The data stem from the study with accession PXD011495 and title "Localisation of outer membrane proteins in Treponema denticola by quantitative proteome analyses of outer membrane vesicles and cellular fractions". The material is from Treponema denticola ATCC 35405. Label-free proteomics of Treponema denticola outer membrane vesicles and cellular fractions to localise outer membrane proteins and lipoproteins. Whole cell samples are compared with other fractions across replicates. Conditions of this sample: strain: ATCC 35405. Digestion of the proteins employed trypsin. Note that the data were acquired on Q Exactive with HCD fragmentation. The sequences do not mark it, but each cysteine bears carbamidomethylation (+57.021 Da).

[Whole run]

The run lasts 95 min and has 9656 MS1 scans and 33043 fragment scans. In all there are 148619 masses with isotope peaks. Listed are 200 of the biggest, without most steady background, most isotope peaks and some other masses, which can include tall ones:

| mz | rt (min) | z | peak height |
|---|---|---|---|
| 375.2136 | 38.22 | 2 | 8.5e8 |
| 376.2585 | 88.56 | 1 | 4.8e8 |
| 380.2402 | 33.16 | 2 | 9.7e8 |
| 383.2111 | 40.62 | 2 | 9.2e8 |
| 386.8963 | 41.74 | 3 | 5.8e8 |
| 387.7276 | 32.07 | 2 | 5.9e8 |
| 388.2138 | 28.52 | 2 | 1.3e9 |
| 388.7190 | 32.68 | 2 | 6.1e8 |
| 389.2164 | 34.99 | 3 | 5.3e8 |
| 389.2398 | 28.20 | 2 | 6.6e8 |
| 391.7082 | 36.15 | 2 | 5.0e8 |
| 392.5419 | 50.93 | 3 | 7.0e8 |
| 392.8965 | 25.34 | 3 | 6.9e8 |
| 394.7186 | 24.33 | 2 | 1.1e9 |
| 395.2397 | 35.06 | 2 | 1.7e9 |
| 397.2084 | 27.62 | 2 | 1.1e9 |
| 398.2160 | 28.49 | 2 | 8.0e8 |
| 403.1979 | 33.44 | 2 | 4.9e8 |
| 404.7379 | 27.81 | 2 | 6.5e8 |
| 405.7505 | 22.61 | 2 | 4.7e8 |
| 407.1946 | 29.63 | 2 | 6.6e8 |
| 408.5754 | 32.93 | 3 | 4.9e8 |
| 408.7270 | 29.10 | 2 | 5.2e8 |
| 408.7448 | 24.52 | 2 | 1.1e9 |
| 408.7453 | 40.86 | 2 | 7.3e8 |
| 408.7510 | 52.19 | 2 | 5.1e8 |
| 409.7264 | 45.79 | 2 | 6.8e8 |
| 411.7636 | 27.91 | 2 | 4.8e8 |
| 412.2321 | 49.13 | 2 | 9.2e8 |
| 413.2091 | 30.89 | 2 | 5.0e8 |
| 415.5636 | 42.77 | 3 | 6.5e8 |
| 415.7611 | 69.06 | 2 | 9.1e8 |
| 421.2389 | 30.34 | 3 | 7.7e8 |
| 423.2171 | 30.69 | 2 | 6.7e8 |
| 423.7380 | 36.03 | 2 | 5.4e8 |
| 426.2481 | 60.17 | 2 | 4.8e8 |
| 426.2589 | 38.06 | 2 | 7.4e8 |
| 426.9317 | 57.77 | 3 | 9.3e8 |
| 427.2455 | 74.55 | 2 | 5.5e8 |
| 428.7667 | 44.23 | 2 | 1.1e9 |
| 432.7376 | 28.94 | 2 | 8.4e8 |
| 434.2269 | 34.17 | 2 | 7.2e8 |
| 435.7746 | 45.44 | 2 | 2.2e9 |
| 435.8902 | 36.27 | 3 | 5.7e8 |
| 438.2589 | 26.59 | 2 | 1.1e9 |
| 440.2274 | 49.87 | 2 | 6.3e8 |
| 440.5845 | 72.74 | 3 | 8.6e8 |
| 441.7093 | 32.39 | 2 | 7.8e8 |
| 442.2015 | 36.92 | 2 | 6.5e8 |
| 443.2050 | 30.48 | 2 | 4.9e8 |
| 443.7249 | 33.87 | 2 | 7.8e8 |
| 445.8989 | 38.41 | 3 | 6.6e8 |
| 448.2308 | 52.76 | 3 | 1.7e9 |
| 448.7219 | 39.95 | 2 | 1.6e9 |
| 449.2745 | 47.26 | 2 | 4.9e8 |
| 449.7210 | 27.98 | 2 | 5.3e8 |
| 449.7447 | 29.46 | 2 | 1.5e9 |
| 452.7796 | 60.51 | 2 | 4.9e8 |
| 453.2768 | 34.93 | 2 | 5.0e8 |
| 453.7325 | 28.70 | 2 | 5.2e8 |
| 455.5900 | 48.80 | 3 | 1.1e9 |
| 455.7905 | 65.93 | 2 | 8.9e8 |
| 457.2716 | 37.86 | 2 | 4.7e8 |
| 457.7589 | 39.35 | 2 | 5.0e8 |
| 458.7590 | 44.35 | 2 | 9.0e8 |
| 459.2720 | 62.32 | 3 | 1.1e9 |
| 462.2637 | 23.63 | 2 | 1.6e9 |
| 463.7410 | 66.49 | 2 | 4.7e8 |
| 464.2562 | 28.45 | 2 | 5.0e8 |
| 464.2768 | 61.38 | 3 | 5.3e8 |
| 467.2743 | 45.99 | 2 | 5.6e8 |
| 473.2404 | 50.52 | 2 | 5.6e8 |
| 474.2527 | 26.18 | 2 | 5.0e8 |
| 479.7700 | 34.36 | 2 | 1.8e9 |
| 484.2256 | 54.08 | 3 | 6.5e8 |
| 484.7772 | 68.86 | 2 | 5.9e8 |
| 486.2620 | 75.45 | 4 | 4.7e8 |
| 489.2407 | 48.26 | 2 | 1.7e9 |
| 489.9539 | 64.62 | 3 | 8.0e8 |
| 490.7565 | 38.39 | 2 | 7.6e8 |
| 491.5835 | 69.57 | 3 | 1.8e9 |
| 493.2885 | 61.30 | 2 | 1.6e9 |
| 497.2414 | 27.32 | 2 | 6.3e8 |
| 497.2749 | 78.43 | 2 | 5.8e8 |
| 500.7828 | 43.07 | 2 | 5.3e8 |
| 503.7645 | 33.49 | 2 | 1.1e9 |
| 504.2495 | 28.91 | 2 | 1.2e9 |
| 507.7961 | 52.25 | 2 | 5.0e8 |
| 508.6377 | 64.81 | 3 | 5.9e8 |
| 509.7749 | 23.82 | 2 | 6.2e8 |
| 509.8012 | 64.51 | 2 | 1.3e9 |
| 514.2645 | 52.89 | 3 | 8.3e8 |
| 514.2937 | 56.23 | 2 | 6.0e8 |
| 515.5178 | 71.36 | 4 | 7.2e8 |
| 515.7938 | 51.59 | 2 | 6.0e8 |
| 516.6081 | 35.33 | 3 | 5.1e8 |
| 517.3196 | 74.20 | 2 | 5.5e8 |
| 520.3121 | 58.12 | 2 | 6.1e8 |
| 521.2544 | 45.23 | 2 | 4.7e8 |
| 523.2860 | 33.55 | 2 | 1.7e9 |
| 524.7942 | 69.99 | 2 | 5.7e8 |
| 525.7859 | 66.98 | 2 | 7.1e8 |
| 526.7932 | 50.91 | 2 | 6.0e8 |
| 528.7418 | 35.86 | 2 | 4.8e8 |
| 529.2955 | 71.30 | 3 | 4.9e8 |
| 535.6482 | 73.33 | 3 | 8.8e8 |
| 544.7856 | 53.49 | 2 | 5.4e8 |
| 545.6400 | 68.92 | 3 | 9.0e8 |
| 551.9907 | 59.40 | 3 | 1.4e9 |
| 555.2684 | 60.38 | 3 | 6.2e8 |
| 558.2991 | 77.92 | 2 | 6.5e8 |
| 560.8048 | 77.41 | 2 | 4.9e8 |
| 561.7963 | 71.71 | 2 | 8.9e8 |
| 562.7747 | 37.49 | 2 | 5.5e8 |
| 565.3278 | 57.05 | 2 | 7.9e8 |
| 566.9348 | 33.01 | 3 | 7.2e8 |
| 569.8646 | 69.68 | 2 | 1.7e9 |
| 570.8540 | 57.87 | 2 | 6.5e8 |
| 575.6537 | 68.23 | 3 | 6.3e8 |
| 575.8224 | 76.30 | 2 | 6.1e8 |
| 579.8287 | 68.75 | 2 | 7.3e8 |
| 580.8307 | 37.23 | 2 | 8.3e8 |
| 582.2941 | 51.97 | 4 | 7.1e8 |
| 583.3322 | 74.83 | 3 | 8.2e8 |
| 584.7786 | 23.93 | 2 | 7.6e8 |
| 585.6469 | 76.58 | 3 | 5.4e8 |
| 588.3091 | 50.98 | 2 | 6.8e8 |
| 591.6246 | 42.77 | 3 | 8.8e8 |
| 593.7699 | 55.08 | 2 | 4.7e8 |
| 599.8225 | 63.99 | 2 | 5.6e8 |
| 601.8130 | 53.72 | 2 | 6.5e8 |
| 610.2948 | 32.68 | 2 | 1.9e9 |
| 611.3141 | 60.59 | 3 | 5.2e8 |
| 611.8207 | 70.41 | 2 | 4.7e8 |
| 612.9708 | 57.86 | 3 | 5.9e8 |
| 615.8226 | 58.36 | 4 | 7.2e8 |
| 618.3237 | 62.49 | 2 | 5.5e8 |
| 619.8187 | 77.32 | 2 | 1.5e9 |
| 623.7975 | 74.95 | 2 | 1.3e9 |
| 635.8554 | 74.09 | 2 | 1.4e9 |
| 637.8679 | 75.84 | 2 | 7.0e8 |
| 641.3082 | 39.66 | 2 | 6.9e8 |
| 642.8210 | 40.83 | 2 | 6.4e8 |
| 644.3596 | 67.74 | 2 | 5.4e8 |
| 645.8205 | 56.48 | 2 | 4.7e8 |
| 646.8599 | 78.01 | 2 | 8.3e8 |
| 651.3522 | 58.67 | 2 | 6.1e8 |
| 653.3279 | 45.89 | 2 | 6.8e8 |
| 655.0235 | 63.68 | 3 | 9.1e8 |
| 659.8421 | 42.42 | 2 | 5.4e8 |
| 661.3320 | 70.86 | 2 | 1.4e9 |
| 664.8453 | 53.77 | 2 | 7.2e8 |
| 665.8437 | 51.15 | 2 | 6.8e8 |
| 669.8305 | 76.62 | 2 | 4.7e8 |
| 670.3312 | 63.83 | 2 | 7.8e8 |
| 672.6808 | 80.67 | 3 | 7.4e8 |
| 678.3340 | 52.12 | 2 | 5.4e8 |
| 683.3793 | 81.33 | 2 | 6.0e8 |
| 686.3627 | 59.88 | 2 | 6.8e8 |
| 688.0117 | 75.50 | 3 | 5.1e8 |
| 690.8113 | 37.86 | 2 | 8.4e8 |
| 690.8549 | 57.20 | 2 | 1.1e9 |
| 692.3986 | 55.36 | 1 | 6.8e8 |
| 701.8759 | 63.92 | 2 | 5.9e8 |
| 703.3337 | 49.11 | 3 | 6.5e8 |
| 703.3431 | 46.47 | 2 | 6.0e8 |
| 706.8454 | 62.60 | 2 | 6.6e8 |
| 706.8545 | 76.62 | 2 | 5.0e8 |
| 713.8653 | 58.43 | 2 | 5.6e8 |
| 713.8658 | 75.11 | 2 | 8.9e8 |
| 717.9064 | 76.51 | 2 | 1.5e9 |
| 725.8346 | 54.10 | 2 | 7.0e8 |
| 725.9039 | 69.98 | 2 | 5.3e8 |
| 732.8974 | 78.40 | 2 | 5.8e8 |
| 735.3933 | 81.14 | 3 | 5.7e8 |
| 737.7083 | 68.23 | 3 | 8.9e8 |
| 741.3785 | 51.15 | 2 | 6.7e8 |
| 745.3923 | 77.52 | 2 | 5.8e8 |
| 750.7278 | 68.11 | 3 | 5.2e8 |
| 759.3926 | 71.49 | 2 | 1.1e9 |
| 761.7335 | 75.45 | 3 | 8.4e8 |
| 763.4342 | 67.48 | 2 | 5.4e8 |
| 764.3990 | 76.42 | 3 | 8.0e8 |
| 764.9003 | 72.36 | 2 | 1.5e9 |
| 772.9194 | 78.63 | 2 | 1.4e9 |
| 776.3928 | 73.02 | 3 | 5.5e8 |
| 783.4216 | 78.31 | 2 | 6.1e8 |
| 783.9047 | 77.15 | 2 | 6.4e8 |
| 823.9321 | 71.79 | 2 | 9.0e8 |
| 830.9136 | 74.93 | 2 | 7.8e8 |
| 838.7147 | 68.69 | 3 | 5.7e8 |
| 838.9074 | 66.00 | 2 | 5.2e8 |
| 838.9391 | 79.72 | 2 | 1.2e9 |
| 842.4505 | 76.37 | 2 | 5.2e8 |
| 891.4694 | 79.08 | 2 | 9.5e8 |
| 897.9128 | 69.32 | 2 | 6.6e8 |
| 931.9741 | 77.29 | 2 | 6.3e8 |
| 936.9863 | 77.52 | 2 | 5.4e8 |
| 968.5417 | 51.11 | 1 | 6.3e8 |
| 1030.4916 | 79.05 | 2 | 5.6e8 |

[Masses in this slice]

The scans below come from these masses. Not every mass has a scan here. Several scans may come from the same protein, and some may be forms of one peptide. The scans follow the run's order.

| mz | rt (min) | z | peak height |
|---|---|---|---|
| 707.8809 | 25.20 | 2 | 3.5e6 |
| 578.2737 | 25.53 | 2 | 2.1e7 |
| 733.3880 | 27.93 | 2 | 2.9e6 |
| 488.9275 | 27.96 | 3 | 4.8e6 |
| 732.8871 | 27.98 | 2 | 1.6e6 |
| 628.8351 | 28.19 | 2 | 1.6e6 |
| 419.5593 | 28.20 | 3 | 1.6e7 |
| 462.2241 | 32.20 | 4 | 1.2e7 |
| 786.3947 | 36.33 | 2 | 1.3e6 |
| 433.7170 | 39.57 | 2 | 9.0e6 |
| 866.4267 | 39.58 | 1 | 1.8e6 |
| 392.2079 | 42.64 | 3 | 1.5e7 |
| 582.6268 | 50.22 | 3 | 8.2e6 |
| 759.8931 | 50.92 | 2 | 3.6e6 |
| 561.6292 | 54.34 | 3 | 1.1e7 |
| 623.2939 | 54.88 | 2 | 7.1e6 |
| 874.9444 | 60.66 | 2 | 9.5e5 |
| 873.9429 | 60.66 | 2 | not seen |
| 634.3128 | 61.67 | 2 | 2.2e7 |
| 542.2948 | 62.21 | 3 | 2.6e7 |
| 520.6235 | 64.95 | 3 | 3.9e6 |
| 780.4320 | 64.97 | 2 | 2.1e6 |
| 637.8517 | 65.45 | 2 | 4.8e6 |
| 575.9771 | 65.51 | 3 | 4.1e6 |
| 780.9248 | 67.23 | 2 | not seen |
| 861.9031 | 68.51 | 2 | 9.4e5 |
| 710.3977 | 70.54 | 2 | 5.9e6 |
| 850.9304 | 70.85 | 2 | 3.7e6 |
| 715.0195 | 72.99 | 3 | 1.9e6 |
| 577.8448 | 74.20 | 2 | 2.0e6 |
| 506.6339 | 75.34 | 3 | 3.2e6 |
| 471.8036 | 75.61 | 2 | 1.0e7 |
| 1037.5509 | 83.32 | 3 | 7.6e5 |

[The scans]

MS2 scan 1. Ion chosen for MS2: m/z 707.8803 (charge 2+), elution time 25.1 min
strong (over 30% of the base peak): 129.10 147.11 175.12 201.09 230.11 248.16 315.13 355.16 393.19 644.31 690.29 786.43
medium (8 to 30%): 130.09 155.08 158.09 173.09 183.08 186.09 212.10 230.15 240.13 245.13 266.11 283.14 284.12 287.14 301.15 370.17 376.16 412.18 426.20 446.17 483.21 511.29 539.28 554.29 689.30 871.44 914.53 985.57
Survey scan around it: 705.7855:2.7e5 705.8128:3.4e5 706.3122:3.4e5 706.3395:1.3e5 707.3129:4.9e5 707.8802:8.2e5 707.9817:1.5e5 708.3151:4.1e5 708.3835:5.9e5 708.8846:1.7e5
Peptide: EATQAKPEQALTK
Est. probability: 99%
From: site-specific DNA-methyltransferase (adenine-specific) (hsdM-2, Q73J30)
Fragment assignments:
129.10: y1-18
130.09: y1-17
147.11: y1
173.09: a2
183.08: b2-18
201.09: b2
230.15: y2-18
248.16: y2
283.14: ATQ-18 internal
284.12: b3-18
301.15: ATQ internal
355.16: PEQ internal
412.18: b4-18
426.20: PEQA internal
539.28: PEQAL internal
786.43: y7
914.53: y8
985.57: y9

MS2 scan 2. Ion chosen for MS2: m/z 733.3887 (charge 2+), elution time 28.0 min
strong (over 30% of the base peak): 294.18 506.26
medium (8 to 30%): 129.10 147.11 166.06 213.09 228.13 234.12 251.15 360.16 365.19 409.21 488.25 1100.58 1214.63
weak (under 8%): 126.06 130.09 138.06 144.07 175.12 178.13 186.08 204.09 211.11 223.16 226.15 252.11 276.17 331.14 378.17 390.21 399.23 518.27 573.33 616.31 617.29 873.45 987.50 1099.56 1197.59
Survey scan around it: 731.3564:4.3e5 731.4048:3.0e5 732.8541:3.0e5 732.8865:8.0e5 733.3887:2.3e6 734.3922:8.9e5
Peptide: LHNLNNQIQSQR at M+1
Est. probability: 99%
From: Flagellar hook-associated protein 3 (TDE_2353, Q73K69)
Fragment assignments:
175.12: y1
223.16: a2
251.15: b2
365.19: b3
390.21: y3
518.27: y4
873.45: y7
987.50: y8
1100.58: y9
1197.59: y10-17
1214.63: y10

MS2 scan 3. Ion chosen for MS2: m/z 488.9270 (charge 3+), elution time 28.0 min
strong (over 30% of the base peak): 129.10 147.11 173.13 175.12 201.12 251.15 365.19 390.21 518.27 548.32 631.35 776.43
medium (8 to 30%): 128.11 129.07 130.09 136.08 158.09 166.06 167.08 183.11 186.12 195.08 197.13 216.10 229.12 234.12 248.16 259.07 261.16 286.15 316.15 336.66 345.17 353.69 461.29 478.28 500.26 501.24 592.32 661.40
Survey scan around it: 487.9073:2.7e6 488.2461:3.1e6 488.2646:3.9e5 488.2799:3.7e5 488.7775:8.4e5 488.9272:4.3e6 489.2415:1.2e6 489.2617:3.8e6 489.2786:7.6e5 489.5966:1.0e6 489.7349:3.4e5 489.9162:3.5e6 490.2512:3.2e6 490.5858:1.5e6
Peptide: LHNLNNQIQSQR
Est. probability: 99%
From: Flagellar hook-associated protein 3 (TDE_2353, Q73K69)
Fragment assignments:
158.09: y1-17
175.12: y1
216.10: QS internal
251.15: b2
286.15: y2-17
345.17: b6-17^2+
353.69: b6^2+
365.19: b3
390.21: y3
478.28: b4
500.26: y4-18
501.24: y4-17
518.27: y4
592.32: b5
631.35: y5

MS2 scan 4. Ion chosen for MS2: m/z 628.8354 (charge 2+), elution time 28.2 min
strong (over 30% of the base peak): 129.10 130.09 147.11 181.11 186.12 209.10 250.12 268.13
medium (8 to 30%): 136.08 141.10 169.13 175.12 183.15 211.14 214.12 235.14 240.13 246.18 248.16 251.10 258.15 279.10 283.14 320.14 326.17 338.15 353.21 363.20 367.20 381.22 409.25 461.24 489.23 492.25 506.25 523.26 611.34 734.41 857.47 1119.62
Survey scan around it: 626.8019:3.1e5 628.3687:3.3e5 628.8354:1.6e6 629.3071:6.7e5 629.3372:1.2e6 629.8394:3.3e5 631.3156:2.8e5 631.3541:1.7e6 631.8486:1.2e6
Peptide: HAEGKPIDYVK
Est. probability: 99%
From: Histidinol-phosphatase (TDE_0796, Q73PK3)
Fragment assignments:
129.10: y1-18
130.09: y1-17
136.08: imm Y
147.11: y1
181.11: a2
209.10: b2
246.18: y2
320.14: b3-18
326.17: PID internal
338.15: b3
367.20: b7^2+
409.25: y3
489.23: PIDY internal
506.25: b9^2+
523.26: b5
734.41: y6

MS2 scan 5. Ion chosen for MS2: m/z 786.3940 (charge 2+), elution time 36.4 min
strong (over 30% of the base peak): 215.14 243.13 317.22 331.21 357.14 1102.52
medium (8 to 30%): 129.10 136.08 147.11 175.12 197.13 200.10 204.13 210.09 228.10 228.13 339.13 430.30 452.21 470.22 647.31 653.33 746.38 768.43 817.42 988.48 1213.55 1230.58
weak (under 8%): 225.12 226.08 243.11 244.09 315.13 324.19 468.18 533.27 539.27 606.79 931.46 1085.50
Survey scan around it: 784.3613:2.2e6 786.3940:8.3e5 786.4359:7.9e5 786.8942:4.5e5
Peptide: ELVQNGNAVNSDGVR
Est. probability: 99%
From: Flagellar hook-associated protein 3 (TDE_2353, Q73K69)
Fragment assignments:
175.12: y1
215.14: a2
225.12: b2-18
228.13: VQ internal
243.11: QN internal
243.13: b2
324.19: b3-18
331.21: y3
533.27: y5
606.79: y12-18^2+
647.31: y6
746.38: y7
817.42: y8
931.46: y9
988.48: y10
1085.50: y11-17
1102.52: y11
1213.55: y12-17
1230.58: y12

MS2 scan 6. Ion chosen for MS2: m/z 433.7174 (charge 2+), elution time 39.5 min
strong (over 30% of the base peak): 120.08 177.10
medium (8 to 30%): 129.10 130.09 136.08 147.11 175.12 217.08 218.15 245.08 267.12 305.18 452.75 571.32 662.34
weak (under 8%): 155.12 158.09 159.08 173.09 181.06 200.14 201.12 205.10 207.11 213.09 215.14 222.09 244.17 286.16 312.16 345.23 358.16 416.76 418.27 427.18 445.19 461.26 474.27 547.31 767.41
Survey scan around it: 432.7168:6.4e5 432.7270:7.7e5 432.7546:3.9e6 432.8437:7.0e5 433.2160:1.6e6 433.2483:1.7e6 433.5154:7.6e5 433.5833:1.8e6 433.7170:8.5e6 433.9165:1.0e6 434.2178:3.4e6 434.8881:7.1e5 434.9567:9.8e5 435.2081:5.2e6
Peptide: GFDELSAK
Est. probability: 99%
From: FeS assembly protein SufD (sufD, Q73PX7)
Fragment assignments:
120.08: imm F
129.10: y1-18
130.09: y1-17
147.11: y1
159.08: SA internal
177.10: a2
200.14: y2-18
201.12: y2-17
205.10: b2
217.08: DE-28 internal
218.15: y2
245.08: DE internal
305.18: y3
358.16: DEL internal
418.27: y4
445.19: DELS internal
547.31: y5
662.34: y6

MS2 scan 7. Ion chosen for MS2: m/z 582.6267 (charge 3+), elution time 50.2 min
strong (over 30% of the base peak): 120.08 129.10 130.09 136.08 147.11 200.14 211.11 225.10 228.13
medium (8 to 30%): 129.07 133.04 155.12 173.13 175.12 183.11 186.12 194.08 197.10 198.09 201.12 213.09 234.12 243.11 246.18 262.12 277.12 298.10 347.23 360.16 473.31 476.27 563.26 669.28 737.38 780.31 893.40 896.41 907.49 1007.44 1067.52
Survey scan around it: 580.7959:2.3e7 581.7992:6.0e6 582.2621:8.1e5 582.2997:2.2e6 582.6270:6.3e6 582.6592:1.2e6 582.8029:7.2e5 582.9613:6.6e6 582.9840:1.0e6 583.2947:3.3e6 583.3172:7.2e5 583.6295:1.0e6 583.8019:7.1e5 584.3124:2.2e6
Peptide: VQNLSHCGINFETVK
Est. probability: 99%
From: FeS assembly protein SufD (sufD, Q73PX7)
Fragment assignments:
120.08: imm F
129.10: y1-18
130.09: y1-17
133.04: imm C(cam)
147.11: y1
173.13: LS-28 internal
183.11: LS-18 internal
197.10: SH-28 internal
200.14: a2
201.12: LS internal
211.11: b2-17
225.10: SH internal
228.13: b2
234.12: NF-28 internal
243.11: QN internal
246.18: y2
262.12: NF internal
277.12: FE internal
298.10: HC internal
347.23: y3
476.27: y4
737.38: y6
896.41: b8
907.49: y8
1067.52: y9

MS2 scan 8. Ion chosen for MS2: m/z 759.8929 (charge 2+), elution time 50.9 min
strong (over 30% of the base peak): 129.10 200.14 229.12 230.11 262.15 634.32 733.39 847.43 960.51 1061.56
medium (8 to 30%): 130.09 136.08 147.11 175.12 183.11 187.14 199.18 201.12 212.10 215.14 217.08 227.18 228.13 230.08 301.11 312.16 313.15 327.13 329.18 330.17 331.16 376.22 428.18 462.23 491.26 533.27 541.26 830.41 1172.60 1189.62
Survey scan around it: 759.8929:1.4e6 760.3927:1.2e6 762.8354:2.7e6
Peptide: IDTQTLNVTAAESR
Est. probability: 99%
From: Flagellar hook-associated protein 3 (TDE_2353, Q73K69)
Fragment assignments:
175.12: y1
187.14: TL-28 internal
200.14: LN-28 internal
201.12: a2
212.10: TQ-18 internal
215.14: TL internal
217.08: DT internal
228.13: LN internal
229.12: b2
230.11: TQ internal
262.15: y2
312.16: b3-18
313.15: TQT-18 internal
329.18: TLN internal
330.17: b3
331.16: TQT internal
462.23: y4
533.27: y5
541.26: b5-18
634.32: y6
733.39: y7
830.41: y8-17
847.43: y8
960.51: y9
1061.56: y10
1172.60: y11-17
1189.62: y11

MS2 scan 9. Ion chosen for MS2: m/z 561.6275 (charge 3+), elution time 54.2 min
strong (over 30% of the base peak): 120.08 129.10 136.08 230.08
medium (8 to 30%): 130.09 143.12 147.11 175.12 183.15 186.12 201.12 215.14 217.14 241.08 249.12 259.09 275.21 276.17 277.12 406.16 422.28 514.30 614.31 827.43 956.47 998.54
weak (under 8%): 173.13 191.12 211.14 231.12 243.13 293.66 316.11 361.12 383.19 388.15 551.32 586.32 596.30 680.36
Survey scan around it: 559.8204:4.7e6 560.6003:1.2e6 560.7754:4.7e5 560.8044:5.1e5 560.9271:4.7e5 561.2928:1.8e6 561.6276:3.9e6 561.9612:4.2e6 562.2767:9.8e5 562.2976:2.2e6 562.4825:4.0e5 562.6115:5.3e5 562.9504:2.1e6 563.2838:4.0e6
Peptide: GKEEGIIEFEEFKK
Est. probability: 99%
From: Precorrin-6X reductase, putative (TDE_0624, Q73Q20)
Fragment assignments:
120.08: imm F
129.10: y1-18
130.09: y1-17
147.11: y1
186.12: b2
275.21: y2
316.11: EEG internal
388.15: EFE-18 internal
406.16: EFE internal
422.28: y3
551.32: y4
586.32: a6
596.30: b6-18
614.31: b6
680.36: y5
827.43: y6
956.47: y7

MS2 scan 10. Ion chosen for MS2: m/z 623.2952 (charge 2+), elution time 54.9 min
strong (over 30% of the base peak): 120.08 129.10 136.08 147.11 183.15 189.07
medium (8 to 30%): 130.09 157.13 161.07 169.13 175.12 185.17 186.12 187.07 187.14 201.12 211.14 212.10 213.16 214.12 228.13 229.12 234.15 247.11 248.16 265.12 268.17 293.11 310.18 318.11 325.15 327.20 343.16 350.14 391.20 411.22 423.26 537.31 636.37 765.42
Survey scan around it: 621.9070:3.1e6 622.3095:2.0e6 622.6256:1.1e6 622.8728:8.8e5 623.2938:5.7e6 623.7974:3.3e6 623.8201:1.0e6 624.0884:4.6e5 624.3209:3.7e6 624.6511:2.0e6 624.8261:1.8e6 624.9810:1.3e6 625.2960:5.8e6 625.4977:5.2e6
Peptide: MGEYEVNLYK
Est. probability: 99%
From: Histidinol-phosphatase (TDE_0796, Q73PK3)
Fragment assignments:
129.10: y1-18
130.09: y1-17
136.08: imm Y
147.11: y1
161.07: a2
186.12: VN-28 internal
187.07: GE internal
189.07: b2
201.12: EV-28 internal
214.12: VN internal
228.13: NL internal
229.12: EV internal
265.12: EY-28 internal
293.11: EY internal
310.18: y2
318.11: b3
325.15: EVN-18 internal
327.20: VNL internal
343.16: EVN internal
350.14: GEY internal
391.20: NLY internal
423.26: y3
537.31: y4
636.37: y5
765.42: y6

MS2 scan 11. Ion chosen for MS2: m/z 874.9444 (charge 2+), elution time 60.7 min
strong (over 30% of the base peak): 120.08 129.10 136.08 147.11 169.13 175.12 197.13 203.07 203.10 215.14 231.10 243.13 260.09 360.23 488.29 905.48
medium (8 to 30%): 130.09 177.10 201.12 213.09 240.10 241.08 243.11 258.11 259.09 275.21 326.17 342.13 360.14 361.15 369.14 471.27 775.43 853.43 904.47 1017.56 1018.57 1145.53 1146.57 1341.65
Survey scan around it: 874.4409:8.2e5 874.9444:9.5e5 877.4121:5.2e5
Peptide: IETEEQIESSIQNVK at M+2
Est. probability: 99%
From: Pyrophosphate--fructose 6-phosphate 1-phosphotransferase (pfp, Q73MF8)
Fragment assignments:
129.10: y1-18
130.09: y1-17
147.11: y1
215.14: a2
243.13: b2
326.17: b3-18
342.13: ETE-18 internal
360.14: ETE internal
360.23: y3
488.29: y4
775.43: y7
904.47: y8
905.48: y8 isotope
1017.56: y9
1018.57: y9 isotope

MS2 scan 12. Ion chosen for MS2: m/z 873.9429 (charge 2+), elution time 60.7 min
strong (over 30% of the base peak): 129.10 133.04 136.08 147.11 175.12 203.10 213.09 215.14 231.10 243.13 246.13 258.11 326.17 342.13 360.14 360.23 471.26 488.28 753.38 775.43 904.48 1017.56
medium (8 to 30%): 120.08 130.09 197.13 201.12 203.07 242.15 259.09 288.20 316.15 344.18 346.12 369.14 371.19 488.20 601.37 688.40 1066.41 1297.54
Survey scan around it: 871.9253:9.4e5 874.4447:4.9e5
Peptide: IETEEQIESSIQNVK
Est. probability: 99%
From: Pyrophosphate--fructose 6-phosphate 1-phosphotransferase (pfp, Q73MF8)
Fragment assignments:
129.10: y1-18
130.09: y1-17
147.11: y1
201.12: SI internal
203.10: ET-28 internal
213.09: ET-18 internal
215.14: a2
231.10: ET internal
242.15: QI internal
243.13: b2
258.11: EQ internal
259.09: EE internal
326.17: b3-18
342.13: ETE-18 internal
344.18: b3
360.14: ETE internal
360.23: y3
371.19: EQI internal
471.26: y4-17
488.20: TEEQ internal
488.28: y4
601.37: y5
688.40: y6
775.43: y7
904.48: y8
1017.56: y9

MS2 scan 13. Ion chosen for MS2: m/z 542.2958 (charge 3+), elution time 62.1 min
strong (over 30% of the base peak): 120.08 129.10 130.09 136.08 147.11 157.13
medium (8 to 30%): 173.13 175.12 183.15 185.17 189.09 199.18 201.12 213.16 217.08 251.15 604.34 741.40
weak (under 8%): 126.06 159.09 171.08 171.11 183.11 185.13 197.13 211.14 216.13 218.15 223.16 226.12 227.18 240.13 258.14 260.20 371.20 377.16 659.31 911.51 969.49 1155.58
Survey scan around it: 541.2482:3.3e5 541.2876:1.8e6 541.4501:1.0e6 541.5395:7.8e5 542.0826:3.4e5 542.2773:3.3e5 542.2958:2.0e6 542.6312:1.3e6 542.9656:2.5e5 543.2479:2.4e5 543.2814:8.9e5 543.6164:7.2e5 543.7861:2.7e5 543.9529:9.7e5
Peptide: VLGSLDEGIHNLTTR
Est. probability: 90%
From: Flagellar hook-associated protein 3 (TDE_2353, Q73K69)
Fragment assignments:
175.12: y1
185.17: a2
213.16: b2
371.20: y6^2+
604.34: y5
741.40: y6
911.51: y8
1155.58: y10

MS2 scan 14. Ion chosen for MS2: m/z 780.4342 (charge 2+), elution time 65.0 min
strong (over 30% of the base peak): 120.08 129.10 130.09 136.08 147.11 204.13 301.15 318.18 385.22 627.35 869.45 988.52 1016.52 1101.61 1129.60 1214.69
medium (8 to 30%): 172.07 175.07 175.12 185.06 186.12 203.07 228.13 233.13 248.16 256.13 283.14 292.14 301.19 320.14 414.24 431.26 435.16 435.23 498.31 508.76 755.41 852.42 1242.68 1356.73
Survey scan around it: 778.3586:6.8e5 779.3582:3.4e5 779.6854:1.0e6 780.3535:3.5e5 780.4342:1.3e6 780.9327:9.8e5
Peptide: RIDLEQNFIINGK
Est. probability: 99%
From: FeS assembly protein SufD (sufD, Q73PX7)
Fragment assignments:
120.08: imm F
129.10: y1-18
130.09: y1-17
147.11: y1
172.07: NG internal
186.12: y2-18
204.13: y2
228.13: IN internal
301.15: y3-17
318.18: y3
385.22: b3
414.24: y4-17
431.26: y4
435.23: b7^2+
498.31: b4
508.76: b8^2+
627.35: b5
755.41: b6
852.42: b7-17
869.45: b7
988.52: a8
1016.52: b8
1101.61: a9
1129.60: b9
1214.69: a10
1242.68: b10
1356.73: b11

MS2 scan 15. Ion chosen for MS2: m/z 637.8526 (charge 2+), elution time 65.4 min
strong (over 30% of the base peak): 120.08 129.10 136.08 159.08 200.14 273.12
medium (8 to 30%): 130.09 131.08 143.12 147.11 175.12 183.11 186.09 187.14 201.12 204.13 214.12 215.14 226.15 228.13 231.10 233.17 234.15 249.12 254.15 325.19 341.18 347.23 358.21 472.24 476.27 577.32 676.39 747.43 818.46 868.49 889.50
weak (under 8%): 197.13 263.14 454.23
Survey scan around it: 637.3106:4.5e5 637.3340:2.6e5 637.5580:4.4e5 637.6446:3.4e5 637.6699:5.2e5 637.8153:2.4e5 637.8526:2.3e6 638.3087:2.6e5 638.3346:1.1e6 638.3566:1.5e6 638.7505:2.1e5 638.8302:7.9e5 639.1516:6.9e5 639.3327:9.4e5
Peptide: SANIAAAVTELSK
Est. probability: 99%
From: site-specific DNA-methyltransferase (adenine-specific) (hsdM-2, Q73J30)
Fragment assignments:
129.10: y1-18
130.09: y1-17
131.08: a2
147.11: y1
159.08: b2
214.12: AAA internal
234.15: y2
273.12: b3
347.23: y3
476.27: y4
577.32: y5
676.39: y6
747.43: y7
818.46: y8
889.50: y9

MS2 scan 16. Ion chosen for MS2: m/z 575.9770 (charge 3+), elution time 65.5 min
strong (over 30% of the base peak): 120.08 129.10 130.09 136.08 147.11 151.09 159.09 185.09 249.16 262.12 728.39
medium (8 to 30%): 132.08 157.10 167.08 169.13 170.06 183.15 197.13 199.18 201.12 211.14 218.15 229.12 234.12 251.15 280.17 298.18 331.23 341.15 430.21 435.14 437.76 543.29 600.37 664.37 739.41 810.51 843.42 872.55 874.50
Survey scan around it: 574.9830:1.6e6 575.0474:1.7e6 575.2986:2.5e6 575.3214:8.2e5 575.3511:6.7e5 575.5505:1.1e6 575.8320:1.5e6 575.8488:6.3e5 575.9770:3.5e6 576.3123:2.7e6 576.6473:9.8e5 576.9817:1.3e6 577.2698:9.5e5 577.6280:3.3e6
Peptide: WKDIVQLDGPDQLAK
Est. probability: 99%
From: site-specific DNA-methyltransferase (adenine-specific) (hsdM-2, Q73J30)
Fragment assignments:
129.10: y1-18
130.09: y1-17
147.11: y1
159.09: imm W
201.12: y2-17
218.15: y2
331.23: y3
341.15: PDQ internal
430.21: b3
543.29: b4
728.39: y7
843.42: y8

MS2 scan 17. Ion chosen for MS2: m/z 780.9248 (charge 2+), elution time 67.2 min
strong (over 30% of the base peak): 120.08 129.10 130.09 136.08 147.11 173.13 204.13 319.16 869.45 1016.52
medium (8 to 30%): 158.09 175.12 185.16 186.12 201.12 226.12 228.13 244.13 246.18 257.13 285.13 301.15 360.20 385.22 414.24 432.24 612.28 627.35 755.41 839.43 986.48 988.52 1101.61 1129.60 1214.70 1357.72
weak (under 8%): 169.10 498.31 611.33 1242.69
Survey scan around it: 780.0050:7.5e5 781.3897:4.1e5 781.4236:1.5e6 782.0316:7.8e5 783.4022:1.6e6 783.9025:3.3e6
Against scan 14, the neutral mass is about 0.98 Da heavier. Shared peaks include that scan's b5, b6, b7, b8, b9, b10, y1 and y2. Moved by the same mass: scan 14's b11 to 1357.72, y3 to 319.16, y4 to 432.24.
Peptide: RIDLEQNFIIN(deam)GK
Est. probability: 99%
From: FeS assembly protein SufD (sufD, Q73PX7)
Fragment assignments:
120.08: imm F
129.10: y1-18
130.09: y1-17
147.11: y1
186.12: y2-18
204.13: y2
301.15: y3-18
319.16: y3
385.22: b3
414.24: y4-18
432.24: y4
498.31: b4
627.35: b5
755.41: b6
869.45: b7
988.52: a8
1016.52: b8
1101.61: a9
1129.60: b9
1214.70: a10
1242.69: b10
1357.72: b11

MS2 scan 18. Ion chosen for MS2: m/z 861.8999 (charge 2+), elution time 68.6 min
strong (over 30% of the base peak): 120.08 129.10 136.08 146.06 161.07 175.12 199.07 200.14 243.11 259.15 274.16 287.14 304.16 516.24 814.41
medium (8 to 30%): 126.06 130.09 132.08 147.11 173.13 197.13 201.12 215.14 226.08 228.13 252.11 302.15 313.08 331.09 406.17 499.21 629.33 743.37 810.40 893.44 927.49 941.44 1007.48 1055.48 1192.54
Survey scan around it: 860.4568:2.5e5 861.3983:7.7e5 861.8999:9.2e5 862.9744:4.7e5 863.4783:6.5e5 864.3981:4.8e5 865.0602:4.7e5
Peptide: no reliable match

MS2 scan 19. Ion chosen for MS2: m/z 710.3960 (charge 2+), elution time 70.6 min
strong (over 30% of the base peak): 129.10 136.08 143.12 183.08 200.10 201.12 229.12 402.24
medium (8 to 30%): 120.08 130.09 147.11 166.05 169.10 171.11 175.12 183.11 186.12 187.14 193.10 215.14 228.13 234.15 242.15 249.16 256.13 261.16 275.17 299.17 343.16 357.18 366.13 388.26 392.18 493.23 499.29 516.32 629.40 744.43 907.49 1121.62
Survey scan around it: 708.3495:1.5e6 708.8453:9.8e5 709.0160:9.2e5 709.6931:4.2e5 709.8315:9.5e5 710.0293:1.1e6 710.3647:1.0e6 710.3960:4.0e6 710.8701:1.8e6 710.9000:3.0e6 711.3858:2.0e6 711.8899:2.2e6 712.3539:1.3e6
Peptide: AQVTLYDIQLGAK
Est. probability: 99%
From: FeS assembly protein SufD (sufD, Q73PX7)
Fragment assignments:
129.10: y1-18
130.09: y1-17
136.08: imm Y
143.12: LG-28 internal
147.11: y1
171.11: LG internal
183.08: b2-17
187.14: TL-28 internal
200.10: b2
201.12: y2-17
215.14: TL internal
228.13: QV internal
229.12: DI internal
242.15: IQ internal
275.17: y3
299.17: b3
357.18: DIQ internal
388.26: y4
392.18: LYD internal
493.23: TLYD internal
499.29: y5-17
516.32: y5
629.40: y6
744.43: y7
907.49: y8
1121.62: y10

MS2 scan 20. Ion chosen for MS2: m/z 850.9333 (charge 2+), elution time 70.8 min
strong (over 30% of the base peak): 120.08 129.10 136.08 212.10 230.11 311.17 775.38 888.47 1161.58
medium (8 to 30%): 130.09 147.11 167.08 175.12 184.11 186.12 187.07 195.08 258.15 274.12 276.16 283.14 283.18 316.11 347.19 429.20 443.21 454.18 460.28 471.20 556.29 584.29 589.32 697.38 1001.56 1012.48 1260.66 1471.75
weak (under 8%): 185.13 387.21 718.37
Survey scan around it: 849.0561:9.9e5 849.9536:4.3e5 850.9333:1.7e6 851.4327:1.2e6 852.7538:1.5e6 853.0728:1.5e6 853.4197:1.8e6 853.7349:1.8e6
Peptide: TQPNVCLIGEELAEK
Est. probability: 99%
From: Pyrophosphate--fructose 6-phosphate 1-phosphotransferase (pfp, Q73MF8)
Fragment assignments:
129.10: y1-18
130.09: y1-17
147.11: y1
185.13: LA internal
187.07: GE internal
212.10: b2-18
230.11: b2
258.15: y2-18
274.12: CL internal
276.16: y2
311.17: PNV internal
316.11: GEE internal
347.19: y3
387.21: CLI internal
429.20: IGEE internal
460.28: y4
471.20: PNVC internal
584.29: PNVCL internal
589.32: y5
697.38: PNVCLI internal
718.37: y6
775.38: y7
888.47: y8
1001.56: y9
1161.58: y10
1260.66: y11
1471.75: y13

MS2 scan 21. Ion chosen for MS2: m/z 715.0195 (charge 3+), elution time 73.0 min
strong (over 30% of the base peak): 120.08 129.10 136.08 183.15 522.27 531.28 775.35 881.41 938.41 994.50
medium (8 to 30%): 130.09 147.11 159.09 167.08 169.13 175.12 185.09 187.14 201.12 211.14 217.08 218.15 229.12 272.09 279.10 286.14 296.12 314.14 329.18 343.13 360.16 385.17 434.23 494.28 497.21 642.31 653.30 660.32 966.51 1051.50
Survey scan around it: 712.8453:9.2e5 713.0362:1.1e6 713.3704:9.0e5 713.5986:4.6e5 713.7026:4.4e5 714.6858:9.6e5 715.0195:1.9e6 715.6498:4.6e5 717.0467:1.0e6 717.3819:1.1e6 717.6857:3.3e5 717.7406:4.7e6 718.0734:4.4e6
Peptide: unassigned

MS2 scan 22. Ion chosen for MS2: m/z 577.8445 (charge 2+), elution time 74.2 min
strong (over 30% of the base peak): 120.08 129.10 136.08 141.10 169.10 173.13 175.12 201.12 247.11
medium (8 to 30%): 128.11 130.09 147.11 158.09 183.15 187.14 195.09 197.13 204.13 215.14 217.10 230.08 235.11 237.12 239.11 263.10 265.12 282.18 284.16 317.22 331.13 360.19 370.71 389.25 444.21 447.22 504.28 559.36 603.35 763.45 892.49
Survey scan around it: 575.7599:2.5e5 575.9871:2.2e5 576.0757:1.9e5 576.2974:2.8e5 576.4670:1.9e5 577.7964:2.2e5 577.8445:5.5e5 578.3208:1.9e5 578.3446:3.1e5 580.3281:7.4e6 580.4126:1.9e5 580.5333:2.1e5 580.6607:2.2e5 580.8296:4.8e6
Peptide: unknown

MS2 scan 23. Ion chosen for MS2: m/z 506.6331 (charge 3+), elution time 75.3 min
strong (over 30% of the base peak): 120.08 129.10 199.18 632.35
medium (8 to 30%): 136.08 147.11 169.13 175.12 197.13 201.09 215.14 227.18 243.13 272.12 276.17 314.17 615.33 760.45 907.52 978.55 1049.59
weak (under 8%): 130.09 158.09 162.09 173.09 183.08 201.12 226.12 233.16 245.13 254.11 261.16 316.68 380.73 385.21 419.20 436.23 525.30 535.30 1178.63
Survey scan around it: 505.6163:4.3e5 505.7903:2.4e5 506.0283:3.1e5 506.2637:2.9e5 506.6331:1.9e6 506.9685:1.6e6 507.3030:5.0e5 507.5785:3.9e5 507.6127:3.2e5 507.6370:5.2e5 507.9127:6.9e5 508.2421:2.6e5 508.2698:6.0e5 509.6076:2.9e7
Peptide: LIIEAAFKPVFNR
Est. probability: 99%
From: FeS assembly protein SufD (sufD, Q73PX7)
Fragment assignments:
120.08: imm F
158.09: y1-17
169.13: PV-28 internal
173.09: EA-28 internal
175.12: y1
183.08: EA-18 internal
197.13: PV internal
199.18: a2
201.09: EA internal
215.14: IE-28 internal
227.18: b2
243.13: IE internal
254.11: EAA-18 internal
272.12: EAA internal
276.17: FK internal
314.17: IEA internal
316.68: y5^2+
380.73: y6^2+
385.21: IEAA internal
419.20: y3-17
436.23: y3
525.30: y9^2+
535.30: y4
615.33: y5-17
632.35: y5
760.45: y6
907.52: y7
978.55: y8
1049.59: y9
1178.63: y10

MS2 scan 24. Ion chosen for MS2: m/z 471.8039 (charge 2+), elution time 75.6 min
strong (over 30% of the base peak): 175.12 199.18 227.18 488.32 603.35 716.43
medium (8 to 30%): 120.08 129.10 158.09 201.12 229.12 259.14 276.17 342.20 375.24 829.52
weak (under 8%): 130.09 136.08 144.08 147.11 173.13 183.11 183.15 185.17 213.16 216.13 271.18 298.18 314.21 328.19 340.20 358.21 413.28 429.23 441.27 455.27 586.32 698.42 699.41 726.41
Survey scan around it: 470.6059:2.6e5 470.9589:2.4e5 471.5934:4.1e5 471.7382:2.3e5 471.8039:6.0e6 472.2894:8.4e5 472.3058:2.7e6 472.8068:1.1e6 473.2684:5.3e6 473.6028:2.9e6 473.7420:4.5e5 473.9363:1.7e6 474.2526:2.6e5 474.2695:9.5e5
Peptide: LLIDLVTR
Est. probability: 99%
From: Pyrophosphate--fructose 6-phosphate 1-phosphotransferase (pfp, Q73MF8)
Fragment assignments:
158.09: y1-17
173.13: VT-28 internal
175.12: y1
183.11: VT-18 internal
185.17: LV-28 internal
199.18: a2
201.12: VT internal
213.16: LV internal
227.18: b2
229.12: ID internal
259.14: y2-17
276.17: y2
314.21: LVT internal
328.19: DLV internal
342.20: LID internal
358.21: y3-17
375.24: y3
429.23: DLVT internal
441.27: IDLV internal
488.32: y4
586.32: y5-17
603.35: y5
698.42: y6-18
699.41: y6-17
716.43: y6
829.52: y7

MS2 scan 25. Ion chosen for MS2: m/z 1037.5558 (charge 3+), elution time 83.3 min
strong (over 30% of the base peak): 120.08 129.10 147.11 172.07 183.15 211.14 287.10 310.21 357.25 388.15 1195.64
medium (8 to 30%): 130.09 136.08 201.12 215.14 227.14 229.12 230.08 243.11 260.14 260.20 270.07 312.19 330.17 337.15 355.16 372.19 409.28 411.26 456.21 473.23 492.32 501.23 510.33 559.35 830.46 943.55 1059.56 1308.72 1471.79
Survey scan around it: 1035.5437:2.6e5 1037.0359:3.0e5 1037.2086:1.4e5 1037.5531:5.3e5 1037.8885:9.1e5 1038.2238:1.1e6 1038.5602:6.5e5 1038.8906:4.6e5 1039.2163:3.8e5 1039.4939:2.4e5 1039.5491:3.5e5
Peptide: GNDITPLVVTLASMNLYLHDIGVDTTPIK
Est. probability: 90%
From: site-specific DNA-methyltransferase (adenine-specific) (hsdM-2, Q73J30)
Fragment assignments:
129.10: y1-18
130.09: y1-17
136.08: imm Y
147.11: y1
172.07: b2
183.15: PL-28 internal
201.12: VT internal
211.14: PL internal
215.14: IT internal
229.12: DI internal
230.08: ND internal
260.20: y2
270.07: b3-17
287.10: b3
310.21: PLV internal
312.19: ITP internal
330.17: DIT internal
357.25: y3
409.28: PLVV internal
411.26: TPLV internal
473.23: a5
501.23: b5
510.33: PLVVT internal
559.35: y5
830.46: y8
943.55: y9
1195.64: y11
1308.72: y12
1471.79: y13

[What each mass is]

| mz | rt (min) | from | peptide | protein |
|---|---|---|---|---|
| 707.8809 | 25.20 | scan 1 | EATQAKPEQALTK | hsdM-2 |
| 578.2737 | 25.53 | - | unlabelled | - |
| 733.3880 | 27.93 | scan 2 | LHNLNNQIQSQR at M+1 | Flagellar hook-associated protein 3 (Q73K69) |
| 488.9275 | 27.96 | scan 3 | LHNLNNQIQSQR | Flagellar hook-associated protein 3 (Q73K69) |
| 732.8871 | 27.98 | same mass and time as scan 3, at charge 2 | LHNLNNQIQSQR | Flagellar hook-associated protein 3 (Q73K69) |
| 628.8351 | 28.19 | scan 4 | HAEGKPIDYVK | Histidinol-phosphatase (Q73PK3) |
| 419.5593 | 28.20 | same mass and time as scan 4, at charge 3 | HAEGKPIDYVK | Histidinol-phosphatase (Q73PK3) |
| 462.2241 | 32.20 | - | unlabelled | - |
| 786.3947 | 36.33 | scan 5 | ELVQNGNAVNSDGVR | Flagellar hook-associated protein 3 (Q73K69) |
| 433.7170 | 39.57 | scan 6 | GFDELSAK | sufD |
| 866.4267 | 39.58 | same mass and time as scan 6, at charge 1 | GFDELSAK | sufD |
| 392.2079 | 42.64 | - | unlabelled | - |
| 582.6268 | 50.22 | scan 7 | VQNLSHCGINFETVK | sufD |
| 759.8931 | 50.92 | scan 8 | IDTQTLNVTAAESR | Flagellar hook-associated protein 3 (Q73K69) |
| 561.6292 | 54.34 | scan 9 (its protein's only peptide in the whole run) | GKEEGIIEFEEFKK | Precorrin-6X reductase, putative (Q73Q20) (rests on one peptide) |
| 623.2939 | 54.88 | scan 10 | MGEYEVNLYK | Histidinol-phosphatase (Q73PK3) |
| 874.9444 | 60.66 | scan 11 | IETEEQIESSIQNVK at M+2 | pfp |
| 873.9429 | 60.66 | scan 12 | IETEEQIESSIQNVK | pfp |
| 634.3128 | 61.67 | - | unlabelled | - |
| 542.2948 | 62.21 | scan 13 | VLGSLDEGIHNLTTR | Flagellar hook-associated protein 3 (Q73K69) |
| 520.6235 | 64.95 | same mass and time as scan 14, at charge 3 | RIDLEQNFIINGK | sufD |
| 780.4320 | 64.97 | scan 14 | RIDLEQNFIINGK | sufD |
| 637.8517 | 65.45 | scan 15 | SANIAAAVTELSK | hsdM-2 |
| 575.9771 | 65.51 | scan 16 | WKDIVQLDGPDQLAK | hsdM-2 |
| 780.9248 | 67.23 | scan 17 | RIDLEQNFIIN(deam)GK | sufD |
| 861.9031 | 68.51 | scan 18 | unlabelled | - |
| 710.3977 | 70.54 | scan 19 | AQVTLYDIQLGAK | sufD |
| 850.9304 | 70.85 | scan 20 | TQPNVCLIGEELAEK | pfp |
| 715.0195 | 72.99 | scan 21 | unlabelled | - |
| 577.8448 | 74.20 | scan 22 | unlabelled | - |
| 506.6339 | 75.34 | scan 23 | LIIEAAFKPVFNR | sufD |
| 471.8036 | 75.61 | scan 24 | LLIDLVTR | pfp |
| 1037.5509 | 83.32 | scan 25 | GNDITPLVVTLASMNLYLHDIGVDTTPIK | hsdM-2 |

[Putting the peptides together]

- Scans 1, 15, 16 and 25: 4 peptides of site-specific DNA-methyltransferase (adenine-specific) (hsdM-2, Q73J30). These scans cover residues 5-17, 67-81, 215-243 and 461-473 of its 480 residues.
- Scans 2, 3, 5, 8 and 13: 4 peptides of Flagellar hook-associated protein 3 (TDE_2353, Q73K69). These scans cover residues 25-36, 122-136, 330-344 and 362-375 of its 415 residues.
- Scans 4 and 10: 2 peptides of Histidinol-phosphatase (TDE_0796, Q73PK3). These scans cover residues 19-29 and 57-66 of its 269 residues.
- Scans 6, 7, 14, 17, 19 and 23: 5 peptides of FeS assembly protein SufD (sufD, Q73PX7). These scans cover residues 170-184, 191-203, 233-245, 331-338 and 340-352 of its 375 residues.
- Scans 11, 12, 20 and 24: 3 peptides of Pyrophosphate--fructose 6-phosphate 1-phosphotransferase (pfp, Q73MF8). These scans cover residues 148-162, 265-279 and 394-401 of its 560 residues.